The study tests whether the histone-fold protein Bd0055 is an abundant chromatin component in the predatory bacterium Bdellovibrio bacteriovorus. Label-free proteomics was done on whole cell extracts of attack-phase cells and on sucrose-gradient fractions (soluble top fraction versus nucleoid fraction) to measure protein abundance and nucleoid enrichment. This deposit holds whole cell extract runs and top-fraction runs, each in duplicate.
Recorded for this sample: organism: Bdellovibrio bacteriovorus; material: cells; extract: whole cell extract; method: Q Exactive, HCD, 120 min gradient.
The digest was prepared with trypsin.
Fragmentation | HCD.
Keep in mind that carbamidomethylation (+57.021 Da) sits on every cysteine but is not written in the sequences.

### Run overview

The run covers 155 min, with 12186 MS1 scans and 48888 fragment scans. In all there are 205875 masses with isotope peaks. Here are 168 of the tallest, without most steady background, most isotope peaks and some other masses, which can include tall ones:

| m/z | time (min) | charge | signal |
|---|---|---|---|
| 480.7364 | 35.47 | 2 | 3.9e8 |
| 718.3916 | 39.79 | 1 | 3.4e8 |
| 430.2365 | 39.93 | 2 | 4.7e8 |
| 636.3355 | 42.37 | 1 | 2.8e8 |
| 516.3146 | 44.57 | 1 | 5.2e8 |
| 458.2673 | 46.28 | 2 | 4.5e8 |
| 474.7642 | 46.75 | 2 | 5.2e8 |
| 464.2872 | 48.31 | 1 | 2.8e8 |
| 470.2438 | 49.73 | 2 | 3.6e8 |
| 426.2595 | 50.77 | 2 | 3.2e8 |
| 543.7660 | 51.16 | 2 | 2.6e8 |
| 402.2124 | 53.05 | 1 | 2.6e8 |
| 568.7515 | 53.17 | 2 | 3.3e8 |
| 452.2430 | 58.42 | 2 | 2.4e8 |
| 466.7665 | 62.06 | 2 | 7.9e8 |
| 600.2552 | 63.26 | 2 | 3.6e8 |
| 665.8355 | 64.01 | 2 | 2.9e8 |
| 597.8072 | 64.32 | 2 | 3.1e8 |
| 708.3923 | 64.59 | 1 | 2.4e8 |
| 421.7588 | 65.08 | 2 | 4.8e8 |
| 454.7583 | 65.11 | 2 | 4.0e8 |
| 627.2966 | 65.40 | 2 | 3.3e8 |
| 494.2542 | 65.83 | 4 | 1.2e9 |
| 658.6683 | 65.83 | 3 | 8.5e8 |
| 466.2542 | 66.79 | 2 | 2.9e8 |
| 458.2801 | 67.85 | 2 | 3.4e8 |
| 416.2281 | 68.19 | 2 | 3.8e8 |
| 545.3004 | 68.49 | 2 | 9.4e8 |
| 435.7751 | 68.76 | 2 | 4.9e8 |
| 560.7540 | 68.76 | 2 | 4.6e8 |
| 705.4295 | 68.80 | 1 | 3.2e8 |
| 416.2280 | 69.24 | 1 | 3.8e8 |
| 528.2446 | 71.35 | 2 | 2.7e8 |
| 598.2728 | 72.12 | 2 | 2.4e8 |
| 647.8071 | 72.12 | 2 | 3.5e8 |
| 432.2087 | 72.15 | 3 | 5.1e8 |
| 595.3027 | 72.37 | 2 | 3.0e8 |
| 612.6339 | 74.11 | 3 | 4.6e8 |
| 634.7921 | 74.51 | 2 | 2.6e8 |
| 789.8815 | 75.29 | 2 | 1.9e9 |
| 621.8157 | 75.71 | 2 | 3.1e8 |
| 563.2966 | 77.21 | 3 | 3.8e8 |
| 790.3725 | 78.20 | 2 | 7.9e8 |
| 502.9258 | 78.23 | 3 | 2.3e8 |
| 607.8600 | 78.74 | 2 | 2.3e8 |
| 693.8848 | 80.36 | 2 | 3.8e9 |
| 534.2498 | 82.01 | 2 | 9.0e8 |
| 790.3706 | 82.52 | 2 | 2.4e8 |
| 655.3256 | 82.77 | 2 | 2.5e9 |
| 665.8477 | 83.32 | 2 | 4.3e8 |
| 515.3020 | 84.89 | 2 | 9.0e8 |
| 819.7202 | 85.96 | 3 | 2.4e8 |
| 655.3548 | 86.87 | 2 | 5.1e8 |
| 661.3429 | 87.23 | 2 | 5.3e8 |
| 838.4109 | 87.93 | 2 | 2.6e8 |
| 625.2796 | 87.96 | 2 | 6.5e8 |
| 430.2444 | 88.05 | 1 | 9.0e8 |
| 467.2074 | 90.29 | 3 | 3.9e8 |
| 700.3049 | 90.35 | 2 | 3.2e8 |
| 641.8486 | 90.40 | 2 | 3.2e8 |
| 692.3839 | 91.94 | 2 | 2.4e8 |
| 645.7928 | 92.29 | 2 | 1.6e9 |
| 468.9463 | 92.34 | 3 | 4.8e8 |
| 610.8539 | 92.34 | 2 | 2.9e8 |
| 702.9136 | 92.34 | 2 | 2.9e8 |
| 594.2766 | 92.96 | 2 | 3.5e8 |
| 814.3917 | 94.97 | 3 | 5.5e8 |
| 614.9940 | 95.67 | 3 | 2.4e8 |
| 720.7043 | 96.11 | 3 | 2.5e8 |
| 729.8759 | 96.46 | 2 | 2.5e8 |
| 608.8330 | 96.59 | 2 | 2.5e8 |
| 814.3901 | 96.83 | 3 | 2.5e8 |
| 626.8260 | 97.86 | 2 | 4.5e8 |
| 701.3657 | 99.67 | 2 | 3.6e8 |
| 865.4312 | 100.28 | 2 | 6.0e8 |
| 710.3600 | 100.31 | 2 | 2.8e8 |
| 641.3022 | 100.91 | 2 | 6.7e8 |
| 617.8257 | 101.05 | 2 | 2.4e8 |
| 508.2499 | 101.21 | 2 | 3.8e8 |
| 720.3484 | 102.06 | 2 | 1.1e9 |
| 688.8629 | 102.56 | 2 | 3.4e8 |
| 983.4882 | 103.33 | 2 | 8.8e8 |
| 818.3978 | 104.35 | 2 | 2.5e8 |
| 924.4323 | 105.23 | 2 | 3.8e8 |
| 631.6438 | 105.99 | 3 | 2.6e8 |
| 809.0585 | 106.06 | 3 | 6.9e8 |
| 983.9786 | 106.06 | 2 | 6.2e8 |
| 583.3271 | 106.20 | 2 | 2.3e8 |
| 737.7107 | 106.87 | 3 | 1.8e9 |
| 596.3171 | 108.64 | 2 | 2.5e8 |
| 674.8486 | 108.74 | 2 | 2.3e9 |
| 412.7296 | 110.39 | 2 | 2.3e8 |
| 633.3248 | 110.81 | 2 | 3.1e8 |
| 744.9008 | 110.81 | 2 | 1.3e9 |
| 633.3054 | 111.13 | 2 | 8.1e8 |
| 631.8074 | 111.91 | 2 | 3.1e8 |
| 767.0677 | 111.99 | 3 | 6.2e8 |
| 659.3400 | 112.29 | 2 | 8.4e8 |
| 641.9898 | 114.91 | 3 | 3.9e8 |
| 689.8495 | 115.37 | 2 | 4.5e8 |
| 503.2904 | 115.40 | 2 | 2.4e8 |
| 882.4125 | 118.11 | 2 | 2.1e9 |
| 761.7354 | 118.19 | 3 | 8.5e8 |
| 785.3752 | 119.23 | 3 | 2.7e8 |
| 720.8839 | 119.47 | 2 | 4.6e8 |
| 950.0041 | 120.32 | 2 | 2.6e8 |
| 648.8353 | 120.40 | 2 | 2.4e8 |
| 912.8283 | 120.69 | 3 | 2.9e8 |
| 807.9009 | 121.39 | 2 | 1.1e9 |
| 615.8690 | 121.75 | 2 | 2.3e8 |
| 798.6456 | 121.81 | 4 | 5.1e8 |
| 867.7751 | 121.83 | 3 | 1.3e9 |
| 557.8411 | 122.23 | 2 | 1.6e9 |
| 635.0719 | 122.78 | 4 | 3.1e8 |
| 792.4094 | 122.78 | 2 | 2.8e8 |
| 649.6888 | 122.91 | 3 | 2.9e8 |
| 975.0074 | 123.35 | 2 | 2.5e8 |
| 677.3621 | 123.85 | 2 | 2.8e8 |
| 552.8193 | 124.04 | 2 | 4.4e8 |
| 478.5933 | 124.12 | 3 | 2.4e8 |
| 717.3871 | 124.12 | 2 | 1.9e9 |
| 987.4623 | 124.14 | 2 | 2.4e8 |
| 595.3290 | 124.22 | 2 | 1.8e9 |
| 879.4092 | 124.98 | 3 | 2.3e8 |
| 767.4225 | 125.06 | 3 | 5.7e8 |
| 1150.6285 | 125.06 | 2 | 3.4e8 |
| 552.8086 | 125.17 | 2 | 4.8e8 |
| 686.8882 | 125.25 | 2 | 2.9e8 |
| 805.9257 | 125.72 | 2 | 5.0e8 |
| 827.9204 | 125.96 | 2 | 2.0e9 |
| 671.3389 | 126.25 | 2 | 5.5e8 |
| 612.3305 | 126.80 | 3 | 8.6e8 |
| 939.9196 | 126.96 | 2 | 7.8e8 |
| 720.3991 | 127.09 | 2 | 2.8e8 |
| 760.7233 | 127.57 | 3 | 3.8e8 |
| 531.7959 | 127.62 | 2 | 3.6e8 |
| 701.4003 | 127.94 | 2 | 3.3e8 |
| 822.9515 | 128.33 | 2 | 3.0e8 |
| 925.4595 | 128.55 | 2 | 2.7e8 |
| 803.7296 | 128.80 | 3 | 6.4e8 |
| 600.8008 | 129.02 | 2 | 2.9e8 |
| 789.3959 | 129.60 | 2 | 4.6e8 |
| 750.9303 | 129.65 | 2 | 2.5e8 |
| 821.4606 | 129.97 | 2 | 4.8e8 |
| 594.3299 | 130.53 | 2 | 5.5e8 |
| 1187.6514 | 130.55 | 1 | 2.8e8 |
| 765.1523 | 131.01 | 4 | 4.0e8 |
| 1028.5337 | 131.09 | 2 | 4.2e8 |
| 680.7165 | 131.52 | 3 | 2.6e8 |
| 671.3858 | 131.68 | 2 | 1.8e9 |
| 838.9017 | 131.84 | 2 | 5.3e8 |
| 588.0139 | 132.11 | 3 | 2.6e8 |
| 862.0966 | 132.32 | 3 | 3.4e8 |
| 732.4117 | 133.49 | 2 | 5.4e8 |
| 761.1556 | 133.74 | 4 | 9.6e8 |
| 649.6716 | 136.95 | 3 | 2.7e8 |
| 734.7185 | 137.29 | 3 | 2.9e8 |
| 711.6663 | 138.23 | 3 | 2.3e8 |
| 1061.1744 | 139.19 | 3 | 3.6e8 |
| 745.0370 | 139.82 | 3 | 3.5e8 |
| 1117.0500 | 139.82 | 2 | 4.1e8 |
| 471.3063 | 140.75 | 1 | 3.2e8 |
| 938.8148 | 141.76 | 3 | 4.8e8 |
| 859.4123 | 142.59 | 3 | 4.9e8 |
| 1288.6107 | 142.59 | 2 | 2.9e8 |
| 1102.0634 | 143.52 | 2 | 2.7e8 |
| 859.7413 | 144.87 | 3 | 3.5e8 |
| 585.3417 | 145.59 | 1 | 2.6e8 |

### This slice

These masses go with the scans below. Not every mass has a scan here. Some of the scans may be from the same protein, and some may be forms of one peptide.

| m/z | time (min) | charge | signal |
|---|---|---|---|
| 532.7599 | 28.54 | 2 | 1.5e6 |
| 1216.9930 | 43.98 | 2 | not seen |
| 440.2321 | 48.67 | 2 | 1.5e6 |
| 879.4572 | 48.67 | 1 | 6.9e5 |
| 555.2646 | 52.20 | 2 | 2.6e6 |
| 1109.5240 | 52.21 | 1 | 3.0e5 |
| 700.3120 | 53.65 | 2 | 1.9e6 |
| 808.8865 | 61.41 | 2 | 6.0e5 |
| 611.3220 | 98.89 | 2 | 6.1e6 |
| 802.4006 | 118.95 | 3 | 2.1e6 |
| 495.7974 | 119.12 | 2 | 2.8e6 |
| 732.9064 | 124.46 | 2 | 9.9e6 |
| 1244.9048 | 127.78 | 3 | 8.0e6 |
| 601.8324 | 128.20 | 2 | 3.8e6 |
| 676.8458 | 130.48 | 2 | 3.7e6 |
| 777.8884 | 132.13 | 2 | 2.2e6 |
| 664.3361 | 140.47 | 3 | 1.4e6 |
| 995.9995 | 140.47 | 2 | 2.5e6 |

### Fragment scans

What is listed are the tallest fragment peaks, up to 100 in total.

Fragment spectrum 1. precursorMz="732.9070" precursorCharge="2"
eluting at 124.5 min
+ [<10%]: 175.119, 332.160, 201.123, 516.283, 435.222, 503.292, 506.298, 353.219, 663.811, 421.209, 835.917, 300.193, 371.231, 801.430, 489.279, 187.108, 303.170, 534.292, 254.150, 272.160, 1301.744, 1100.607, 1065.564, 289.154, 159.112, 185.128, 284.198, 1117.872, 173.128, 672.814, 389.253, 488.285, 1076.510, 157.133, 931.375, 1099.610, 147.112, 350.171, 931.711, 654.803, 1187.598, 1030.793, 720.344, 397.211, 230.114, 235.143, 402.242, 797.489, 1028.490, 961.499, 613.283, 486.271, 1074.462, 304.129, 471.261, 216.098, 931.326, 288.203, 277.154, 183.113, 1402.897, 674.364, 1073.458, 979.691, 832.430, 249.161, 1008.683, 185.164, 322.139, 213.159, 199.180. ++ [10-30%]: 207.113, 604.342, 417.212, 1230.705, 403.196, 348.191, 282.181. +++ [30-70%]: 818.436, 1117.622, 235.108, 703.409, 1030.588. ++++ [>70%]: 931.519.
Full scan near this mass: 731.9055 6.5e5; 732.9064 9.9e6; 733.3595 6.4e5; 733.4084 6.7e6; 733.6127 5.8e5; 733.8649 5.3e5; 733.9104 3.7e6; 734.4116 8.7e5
Suggested sequence: YALSVIDVTNTLR
P(correct): 99%
Assignments:
175.119,y1 +R
288.203,y2 +L
389.253,y3 +T
503.292,y4 +N
604.342,y5 +T
703.409,y6 +V
818.436,y7 +D
931.519,y8 +I
1030.588,y9 +V
1117.622,y10 +S
1230.705,y11 +L
1301.744,y12 +A
235.108,b2 +YA
348.191,b3 +L
435.222,b4 +S
534.292,b5 +V
486.271,y4-NH3
1099.610,y10-H2O
417.212,b4-H2O
516.283,b5-H2O
207.113,a2
506.298,a5
157.133,AL-CO internal
159.112,SV-CO internal
173.128,LS-CO internal
183.113,LS-H2O internal
185.128,AL internal
185.164,VI-CO internal
187.108,SV internal
201.123,LS internal
213.159,VI internal
216.098,TN internal
254.150,ALS-H2O internal
272.160,ALS internal
282.181,LSV-H2O internal
300.193,LSV internal
371.231,ALSV internal

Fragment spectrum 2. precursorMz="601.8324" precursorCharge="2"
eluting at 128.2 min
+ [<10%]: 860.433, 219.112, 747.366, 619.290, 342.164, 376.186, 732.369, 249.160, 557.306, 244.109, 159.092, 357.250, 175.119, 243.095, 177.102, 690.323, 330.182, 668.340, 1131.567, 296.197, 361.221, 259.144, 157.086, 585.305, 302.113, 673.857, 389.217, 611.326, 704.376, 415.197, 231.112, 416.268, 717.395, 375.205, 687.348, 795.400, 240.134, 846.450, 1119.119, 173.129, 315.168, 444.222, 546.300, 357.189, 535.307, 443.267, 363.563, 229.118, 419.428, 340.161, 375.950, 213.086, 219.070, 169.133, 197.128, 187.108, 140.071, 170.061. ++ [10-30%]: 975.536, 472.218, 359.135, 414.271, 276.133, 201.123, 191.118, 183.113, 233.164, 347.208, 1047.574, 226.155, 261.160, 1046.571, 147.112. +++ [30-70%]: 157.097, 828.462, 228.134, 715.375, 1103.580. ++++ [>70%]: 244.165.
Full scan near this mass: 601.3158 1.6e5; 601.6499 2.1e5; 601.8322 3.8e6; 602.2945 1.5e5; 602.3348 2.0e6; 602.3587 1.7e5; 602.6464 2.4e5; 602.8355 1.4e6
Suggested sequence: VGAFLDWGLPK
P(correct): 99%
Assignments:
147.112,y1 +K
244.165,y2 +P
357.250,y3 +L
414.271,y4 +G
715.375,y6 +DW
828.462,y7 +L
975.536,y8 +F
1046.571,y9 +A
1103.580,y10 +G
157.097,b2 +VG
228.134,b3 +A
375.205,b4 +F
226.155,y2-H2O
357.189,b4-H2O
585.305,b6-H2O
347.208,a4
191.118,AF-CO internal
201.123,LD-CO internal
219.112,AF internal
229.118,LD internal
233.164,FL-CO internal
244.109,WG internal
261.160,FL internal
276.133,GAF internal
302.113,DW internal
359.135,DWG internal
376.186,FLD internal
389.217,GAFL internal
415.197,LDW internal
472.218,LDWG internal
159.092,Imm-W
1047.574,y9 13C

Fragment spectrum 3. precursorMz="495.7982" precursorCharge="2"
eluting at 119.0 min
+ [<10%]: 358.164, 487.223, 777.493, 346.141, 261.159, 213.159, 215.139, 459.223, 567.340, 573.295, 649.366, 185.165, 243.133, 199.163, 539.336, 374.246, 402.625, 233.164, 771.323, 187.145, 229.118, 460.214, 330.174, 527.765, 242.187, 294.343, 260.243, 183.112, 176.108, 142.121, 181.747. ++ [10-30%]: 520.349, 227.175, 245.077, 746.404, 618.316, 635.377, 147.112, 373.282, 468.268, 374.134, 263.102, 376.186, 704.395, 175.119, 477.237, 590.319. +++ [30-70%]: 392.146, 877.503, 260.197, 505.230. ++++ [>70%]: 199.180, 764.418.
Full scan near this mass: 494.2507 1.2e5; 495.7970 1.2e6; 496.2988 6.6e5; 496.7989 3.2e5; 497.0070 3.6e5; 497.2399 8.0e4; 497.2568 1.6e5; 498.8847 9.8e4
Suggested sequence: IIEDFLLK
P(correct): 99%
Assignments:
147.112,y1 +K
260.197,y2 +L
373.282,y3 +L
520.349,y4 +F
635.377,y5 +D
764.418,y6 +E
877.503,y7 +I
227.175,b2 +II
618.316,b5 +EDF
242.187,y2-H2O
746.404,y6-H2O
199.180,a2
590.319,a5
215.139,IE-CO internal
233.164,FL-CO internal
243.133,IE internal
245.077,ED internal
261.159,FL internal
263.102,DF internal
358.164,IED internal
374.134,EDF-H2O internal
374.246,FLL internal
376.186,DFL internal
392.146,EDF internal
505.230,IEDF internal

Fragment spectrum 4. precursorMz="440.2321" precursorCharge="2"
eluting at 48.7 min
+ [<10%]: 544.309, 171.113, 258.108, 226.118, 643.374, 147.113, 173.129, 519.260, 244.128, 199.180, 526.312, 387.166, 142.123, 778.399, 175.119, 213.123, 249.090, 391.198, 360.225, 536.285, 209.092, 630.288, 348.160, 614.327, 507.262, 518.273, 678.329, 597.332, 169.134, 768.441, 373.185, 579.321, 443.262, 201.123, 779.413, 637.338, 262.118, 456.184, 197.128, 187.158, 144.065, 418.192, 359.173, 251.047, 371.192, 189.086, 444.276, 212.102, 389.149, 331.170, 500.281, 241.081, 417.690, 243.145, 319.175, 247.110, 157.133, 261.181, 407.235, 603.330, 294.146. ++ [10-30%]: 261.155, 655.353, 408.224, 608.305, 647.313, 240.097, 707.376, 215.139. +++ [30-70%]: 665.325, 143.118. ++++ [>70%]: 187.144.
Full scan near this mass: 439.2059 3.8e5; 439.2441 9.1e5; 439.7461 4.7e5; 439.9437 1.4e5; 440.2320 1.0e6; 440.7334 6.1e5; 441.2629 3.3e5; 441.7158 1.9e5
Suggested sequence: TIEQFNK
P(correct): 99%
Assignments:
147.113,y1 +K
261.155,y2 +N
408.224,y3 +F
536.285,y4 +Q
665.325,y5 +E
215.139,b2 +TI
243.145,y2-H2O
244.128,y2-NH3
391.198,y3-NH3
518.273,y4-H2O
519.260,y4-NH3
647.313,y5-H2O
197.128,b2-H2O
187.144,a2
240.097,EQ-H2O internal
258.108,EQ internal
262.118,FN internal
371.192,IEQ internal
Likely co-fragmented peptide: GLVTM[Oxidation]VNK, 2+, precursor 439.24. Ions: b2 171.113, y3 360.225, y4 507.262, y5 608.305, y6 707.376

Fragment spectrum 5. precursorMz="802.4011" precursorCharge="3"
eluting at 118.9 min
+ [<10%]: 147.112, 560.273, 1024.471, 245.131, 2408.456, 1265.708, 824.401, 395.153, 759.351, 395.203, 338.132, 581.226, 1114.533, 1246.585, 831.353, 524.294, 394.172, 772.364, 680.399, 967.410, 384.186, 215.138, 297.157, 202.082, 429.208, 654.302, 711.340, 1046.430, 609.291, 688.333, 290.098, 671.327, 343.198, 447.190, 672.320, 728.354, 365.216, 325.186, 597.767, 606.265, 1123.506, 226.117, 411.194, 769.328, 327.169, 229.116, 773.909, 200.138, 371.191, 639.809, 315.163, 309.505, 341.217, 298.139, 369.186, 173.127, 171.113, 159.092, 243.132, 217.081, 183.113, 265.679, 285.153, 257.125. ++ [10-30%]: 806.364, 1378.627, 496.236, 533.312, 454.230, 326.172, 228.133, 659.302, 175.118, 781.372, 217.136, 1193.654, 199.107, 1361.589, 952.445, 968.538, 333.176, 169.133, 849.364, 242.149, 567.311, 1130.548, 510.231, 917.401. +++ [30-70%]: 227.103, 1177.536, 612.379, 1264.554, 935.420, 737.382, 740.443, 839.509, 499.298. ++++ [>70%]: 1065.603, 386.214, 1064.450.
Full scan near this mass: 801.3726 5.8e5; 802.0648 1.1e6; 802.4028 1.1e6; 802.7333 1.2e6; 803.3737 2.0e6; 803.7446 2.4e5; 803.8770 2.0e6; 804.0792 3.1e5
Suggested sequence: IMTDVSSDYQAGAPEVQIIPNR selected as M+1
P(correct): 99%
Assignments:
175.118,y1 +R
386.214,y3 +PN
499.298,y4 +I
612.379,y5 +I
740.443,y6 +Q
839.509,y7 +V
1065.603,y9 +PE
1193.654,y11 +GA
245.131,b2 +IM
560.273,b5 +TDV
849.364,b8 +SSD
369.186,y3-NH3
524.294,y9-H2O²⁺
831.353,b8-H2O
217.136,a2
226.117,GAP internal
257.125,QAG internal
290.098,SSD internal
297.157,AGAP internal
298.139,APE internal
325.186,IPN internal
326.172,PEV internal
341.217,VQI internal
447.190,MTDV internal
454.230,PEVQ internal
567.311,PEVQI internal
680.399,PEVQII internal

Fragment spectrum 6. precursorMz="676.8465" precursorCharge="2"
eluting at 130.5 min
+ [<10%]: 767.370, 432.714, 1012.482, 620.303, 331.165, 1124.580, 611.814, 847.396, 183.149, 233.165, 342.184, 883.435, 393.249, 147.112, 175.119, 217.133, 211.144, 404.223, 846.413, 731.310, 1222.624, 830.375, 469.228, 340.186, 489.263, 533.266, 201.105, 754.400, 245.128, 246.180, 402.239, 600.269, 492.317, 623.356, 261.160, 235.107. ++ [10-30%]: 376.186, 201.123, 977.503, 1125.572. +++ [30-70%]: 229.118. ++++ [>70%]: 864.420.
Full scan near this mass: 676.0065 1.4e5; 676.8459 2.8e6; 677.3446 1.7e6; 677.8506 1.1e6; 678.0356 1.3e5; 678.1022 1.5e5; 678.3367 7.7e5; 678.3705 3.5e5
Suggested sequence: DLFLPFSEQTR
P(correct): 99%
Assignments:
175.119,y1 +R
404.223,y3 +QT
533.266,y4 +E
620.303,y5 +S
767.370,y6 +F
864.420,y7 +P
432.714,y7²⁺
977.503,y8 +L
1124.580,y9 +F
229.118,b2 +DL
376.186,b3 +F
846.413,y7-H2O
847.396,y7-NH3
201.123,a2
183.149,LP-CO internal
211.144,LP internal
217.133,PF-CO internal
233.165,LF-CO internal
235.107,FS internal
245.128,PF internal
261.160,LF internal

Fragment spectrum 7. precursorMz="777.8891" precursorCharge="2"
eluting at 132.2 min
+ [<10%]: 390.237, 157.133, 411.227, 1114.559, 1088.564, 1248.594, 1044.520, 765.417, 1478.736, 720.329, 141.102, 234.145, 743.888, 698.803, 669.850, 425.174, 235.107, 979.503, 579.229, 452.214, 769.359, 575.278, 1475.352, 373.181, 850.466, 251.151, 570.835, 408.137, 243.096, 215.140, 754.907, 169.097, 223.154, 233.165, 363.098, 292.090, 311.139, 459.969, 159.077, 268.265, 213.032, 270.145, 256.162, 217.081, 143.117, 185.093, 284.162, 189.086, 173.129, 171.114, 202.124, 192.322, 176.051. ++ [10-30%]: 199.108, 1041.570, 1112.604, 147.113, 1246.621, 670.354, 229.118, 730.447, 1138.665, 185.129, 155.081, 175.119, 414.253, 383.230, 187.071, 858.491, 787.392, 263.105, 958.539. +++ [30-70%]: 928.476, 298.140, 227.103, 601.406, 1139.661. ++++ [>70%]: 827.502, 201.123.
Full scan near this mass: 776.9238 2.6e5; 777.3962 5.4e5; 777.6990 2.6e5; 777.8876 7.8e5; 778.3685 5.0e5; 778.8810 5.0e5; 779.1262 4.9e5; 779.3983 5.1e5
Suggested sequence: TDPEAIYDLFGVSK
P(correct): 99%
Assignments:
147.113,y1 +K
234.145,y2 +S
390.237,y4 +GV
765.417,y7 +DLF
928.476,y8 +Y
1041.570,y9 +I
1112.604,y10 +A
669.850,y12²⁺ +PE
217.081,b2 +TD
425.174,b4-H2O
189.086,a2

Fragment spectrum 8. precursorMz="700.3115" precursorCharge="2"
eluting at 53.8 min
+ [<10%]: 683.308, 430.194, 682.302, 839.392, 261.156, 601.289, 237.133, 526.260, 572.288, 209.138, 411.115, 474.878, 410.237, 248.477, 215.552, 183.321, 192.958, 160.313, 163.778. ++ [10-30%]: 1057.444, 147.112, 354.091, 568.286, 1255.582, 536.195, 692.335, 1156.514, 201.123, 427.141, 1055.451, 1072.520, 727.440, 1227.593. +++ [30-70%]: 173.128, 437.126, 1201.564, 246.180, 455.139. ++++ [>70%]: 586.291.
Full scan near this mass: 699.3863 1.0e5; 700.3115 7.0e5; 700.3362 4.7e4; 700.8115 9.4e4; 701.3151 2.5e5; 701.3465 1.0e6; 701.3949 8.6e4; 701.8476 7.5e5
Suggested sequence: no peptide assigned

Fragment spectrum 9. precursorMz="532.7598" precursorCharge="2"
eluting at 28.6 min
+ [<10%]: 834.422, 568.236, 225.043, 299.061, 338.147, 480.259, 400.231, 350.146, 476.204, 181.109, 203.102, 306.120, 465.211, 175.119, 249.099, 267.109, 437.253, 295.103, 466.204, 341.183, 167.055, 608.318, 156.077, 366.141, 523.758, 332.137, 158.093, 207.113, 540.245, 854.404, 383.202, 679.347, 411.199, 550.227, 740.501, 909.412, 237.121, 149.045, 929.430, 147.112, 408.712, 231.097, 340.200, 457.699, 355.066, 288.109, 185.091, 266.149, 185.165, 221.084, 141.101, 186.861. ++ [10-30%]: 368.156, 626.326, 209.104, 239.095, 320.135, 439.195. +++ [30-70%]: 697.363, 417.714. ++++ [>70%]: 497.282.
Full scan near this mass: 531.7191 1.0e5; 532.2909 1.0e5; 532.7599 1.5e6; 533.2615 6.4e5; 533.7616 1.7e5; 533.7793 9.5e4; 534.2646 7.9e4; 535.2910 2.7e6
Suggested sequence: TEHAEPPAGR
P(correct): 99%
Assignments:
175.119,y1 +R
400.231,y4 +PAG
497.282,y5 +P
626.326,y6 +E
697.363,y7 +A
834.422,y8 +H
417.714,y8²⁺
231.097,b2 +TE
368.156,b3 +H
439.195,b4 +A
568.236,b5 +E
158.093,y1-NH3
383.202,y4-NH3
480.259,y5-NH3
608.318,y6-H2O
679.347,y7-H2O
408.712,y8-H2O²⁺
350.146,b3-H2O
550.227,b5-H2O
203.102,a2
411.199,a4
540.245,a5
523.758,precursor-H2O²⁺
181.109,HA-CO internal
209.104,HA internal
249.099,EH-H2O internal
266.149,PPA internal
267.109,EH internal
320.135,EHA-H2O internal
338.147,EHA internal

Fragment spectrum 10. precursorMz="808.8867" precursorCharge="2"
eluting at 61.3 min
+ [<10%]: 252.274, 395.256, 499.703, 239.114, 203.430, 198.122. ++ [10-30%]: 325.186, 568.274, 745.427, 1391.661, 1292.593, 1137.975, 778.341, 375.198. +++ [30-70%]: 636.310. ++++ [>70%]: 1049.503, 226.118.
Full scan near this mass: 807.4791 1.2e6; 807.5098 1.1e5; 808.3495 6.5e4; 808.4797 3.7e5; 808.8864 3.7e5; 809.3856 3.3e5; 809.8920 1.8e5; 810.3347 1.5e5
Suggested sequence: PQVQDPSTQGFGGGGGK
P(correct): 90%
Assignments:
375.198,y5
636.310,y8 +GFG
1049.503,y12
1292.593,y14 +QD
1391.661,y15 +V
226.118,b2 +PQ
325.186,b3 +V
568.274,b5 +QD
198.122,a2

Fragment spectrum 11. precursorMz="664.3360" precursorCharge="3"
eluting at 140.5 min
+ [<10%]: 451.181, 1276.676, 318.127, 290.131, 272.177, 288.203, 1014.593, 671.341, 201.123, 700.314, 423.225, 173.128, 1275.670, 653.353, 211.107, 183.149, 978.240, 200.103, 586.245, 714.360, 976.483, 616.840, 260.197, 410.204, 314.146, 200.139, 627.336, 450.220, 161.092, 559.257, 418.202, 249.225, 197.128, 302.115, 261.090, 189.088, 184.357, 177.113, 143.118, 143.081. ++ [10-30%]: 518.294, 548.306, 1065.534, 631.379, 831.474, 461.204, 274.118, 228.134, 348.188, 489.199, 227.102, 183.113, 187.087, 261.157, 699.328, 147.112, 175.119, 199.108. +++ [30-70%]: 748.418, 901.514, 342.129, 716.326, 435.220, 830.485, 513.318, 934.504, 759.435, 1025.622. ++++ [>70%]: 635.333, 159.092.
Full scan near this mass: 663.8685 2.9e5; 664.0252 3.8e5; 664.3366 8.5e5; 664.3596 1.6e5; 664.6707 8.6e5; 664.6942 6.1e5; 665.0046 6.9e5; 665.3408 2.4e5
Suggested sequence: INPEDFPIMWLSLSSNK
P(correct): 99%
Assignments:
147.112,y1 +K
261.157,y2 +N
348.188,y3 +S
435.220,y4 +S
548.306,y5 +L
635.333,y6 +S
748.418,y7 +L
934.504,y8 +W
1065.534,y9 +M
1275.670,y11 +PI
228.134,b2 +IN
716.326,b6
211.107,b2-NH3
200.139,a2
173.128,LS-CO internal
183.113,LS-H2O internal
199.108,PE-CO internal
201.123,LS internal
227.102,PE internal
290.131,MW-CO internal
318.127,MW internal
342.129,PED internal
489.199,PEDF internal
159.092,Imm-W
1276.676,y11 13C

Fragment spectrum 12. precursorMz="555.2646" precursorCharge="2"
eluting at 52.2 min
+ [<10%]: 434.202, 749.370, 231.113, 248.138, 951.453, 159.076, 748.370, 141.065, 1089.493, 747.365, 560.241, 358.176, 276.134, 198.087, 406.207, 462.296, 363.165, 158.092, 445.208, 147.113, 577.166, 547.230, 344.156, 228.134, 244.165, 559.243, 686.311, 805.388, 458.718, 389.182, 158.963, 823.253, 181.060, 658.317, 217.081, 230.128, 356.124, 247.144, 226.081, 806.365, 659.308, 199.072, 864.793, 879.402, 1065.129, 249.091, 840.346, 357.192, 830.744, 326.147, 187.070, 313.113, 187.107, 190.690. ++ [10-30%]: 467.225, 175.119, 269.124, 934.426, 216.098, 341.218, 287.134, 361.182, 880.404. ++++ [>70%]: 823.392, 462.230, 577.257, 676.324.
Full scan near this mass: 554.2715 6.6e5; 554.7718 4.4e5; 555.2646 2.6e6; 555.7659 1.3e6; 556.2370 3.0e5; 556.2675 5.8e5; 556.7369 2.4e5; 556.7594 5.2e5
Suggested sequence: ASQFVDTGER
P(correct): 99%
Assignments:
175.119,y1 +R
361.182,y3 +GE
462.230,y4 +T
577.257,y5 +D
676.324,y6 +V
823.392,y7 +F
951.453,y8 +Q
159.076,b2 +AS
287.134,b3 +Q
434.202,b4 +F
806.365,b8
158.092,y1-NH3
344.156,y3-NH3
445.208,y4-NH3
559.243,y5-H2O
658.317,y6-H2O
805.388,y7-H2O
934.426,y8-NH3
467.225,y8-H2O²⁺
141.065,b2-H2O
269.124,b3-H2O
406.207,a4
187.070,GE internal
198.087,SQ-H2O internal
199.072,DT-H2O internal
216.098,SQ internal
217.081,DT internal
247.144,FV internal
248.138,QF-CO internal
276.134,QF internal
363.165,SQF internal

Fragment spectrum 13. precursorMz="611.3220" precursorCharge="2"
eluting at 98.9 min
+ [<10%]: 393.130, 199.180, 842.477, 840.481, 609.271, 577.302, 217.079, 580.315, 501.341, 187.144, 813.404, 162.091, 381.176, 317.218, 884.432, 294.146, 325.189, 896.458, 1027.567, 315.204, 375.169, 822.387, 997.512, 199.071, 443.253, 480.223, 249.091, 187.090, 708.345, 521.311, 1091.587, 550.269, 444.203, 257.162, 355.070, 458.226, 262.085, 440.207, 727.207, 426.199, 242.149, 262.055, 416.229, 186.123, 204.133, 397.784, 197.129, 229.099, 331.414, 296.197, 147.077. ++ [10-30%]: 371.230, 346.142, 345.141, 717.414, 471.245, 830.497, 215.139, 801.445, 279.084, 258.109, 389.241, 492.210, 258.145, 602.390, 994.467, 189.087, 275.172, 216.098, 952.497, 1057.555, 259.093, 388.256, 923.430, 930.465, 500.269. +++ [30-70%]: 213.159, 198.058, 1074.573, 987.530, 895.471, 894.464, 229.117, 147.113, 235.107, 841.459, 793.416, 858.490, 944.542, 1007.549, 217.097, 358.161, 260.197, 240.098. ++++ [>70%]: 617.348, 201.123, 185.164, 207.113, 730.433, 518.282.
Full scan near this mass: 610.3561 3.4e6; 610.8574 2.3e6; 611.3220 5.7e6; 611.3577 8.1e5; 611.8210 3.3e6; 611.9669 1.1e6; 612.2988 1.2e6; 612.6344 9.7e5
Suggested sequence: FSEQIVEELK
P(correct): 99%
Assignments:
147.113,y1 +K
260.197,y2 +L
389.241,y3 +E
518.282,y4 +E
617.348,y5 +V
730.433,y6 +I
858.490,y7 +Q
987.530,y8 +E
1074.573,y9 +S
235.107,b2 +FS
492.210,b4 +EQ
371.230,y3-H2O
500.269,y4-H2O
840.481,y7-H2O
841.459,y7-NH3
217.097,b2-H2O
346.142,b3-H2O
207.113,a2
345.141,SEQ internal
358.161,VEE internal
458.226,SEQI internal
471.245,IVEE internal
Likely co-fragmented peptide: VLITGSQGFLGK, 2+, precursor 610.36. Ions: y2 204.133, b2 213.159, y3 317.218, y5 521.311, y8 793.416, y9 894.464, y10 1007.549

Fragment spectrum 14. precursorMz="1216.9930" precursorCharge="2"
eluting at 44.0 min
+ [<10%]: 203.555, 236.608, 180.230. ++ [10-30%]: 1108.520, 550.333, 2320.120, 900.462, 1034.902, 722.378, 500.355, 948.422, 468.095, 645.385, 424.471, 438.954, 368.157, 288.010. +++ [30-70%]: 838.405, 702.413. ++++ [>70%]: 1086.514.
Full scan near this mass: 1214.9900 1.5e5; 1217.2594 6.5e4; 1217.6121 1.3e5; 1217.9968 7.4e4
Suggested sequence: none found

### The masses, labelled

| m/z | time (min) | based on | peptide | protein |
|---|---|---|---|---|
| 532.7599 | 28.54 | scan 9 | TEHAEPPAGR | acrF |
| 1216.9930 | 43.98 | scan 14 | no label | - |
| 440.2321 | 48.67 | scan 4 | TIEQFNK | acrF |
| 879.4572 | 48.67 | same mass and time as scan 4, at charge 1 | TIEQFNK | acrF |
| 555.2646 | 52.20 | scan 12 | ASQFVDTGER | acrF |
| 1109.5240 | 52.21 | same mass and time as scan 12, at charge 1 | ASQFVDTGER | acrF |
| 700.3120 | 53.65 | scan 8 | no label | - |
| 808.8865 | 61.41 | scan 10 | PQVQDPSTQGFGGGGGK | acrF |
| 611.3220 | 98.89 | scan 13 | FSEQIVEELK | acrF |
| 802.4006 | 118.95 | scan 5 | IMTDVSSDYQAGAPEVQIIPNR selected as M+1 | acrF |
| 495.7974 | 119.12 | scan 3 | IIEDFLLK | acrF |
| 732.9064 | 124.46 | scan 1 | YALSVIDVTNTLR | acrF |
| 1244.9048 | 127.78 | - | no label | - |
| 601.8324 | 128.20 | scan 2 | VGAFLDWGLPK | Nucleic acid binding protein (Q6MN66) |
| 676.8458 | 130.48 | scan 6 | DLFLPFSEQTR | Nucleic acid binding protein (Q6MN66) |
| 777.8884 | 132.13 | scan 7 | TDPEAIYDLFGVSK | Nucleic acid binding protein (Q6MN66) |
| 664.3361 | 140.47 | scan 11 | INPEDFPIMWLSLSSNK | acrF |
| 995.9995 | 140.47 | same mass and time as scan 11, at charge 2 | INPEDFPIMWLSLSSNK | acrF |

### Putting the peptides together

- Scans 1, 3, 4, 5, 9, 10, 11, 12 and 13: 9 peptides of Acriflavin resistance protein (acrF, Q6MPG6). These scans cover residues 131-147, 196-218, 236-242, 489-498, 583-590, 656-672, 691-700 and 704-725 of its 1032 residues.
- Scans 2, 6 and 7: 3 peptides of Nucleic acid binding protein (Bd1395, Q6MN66). These scans cover residues 84-105 and 236-249 of its 278 residues.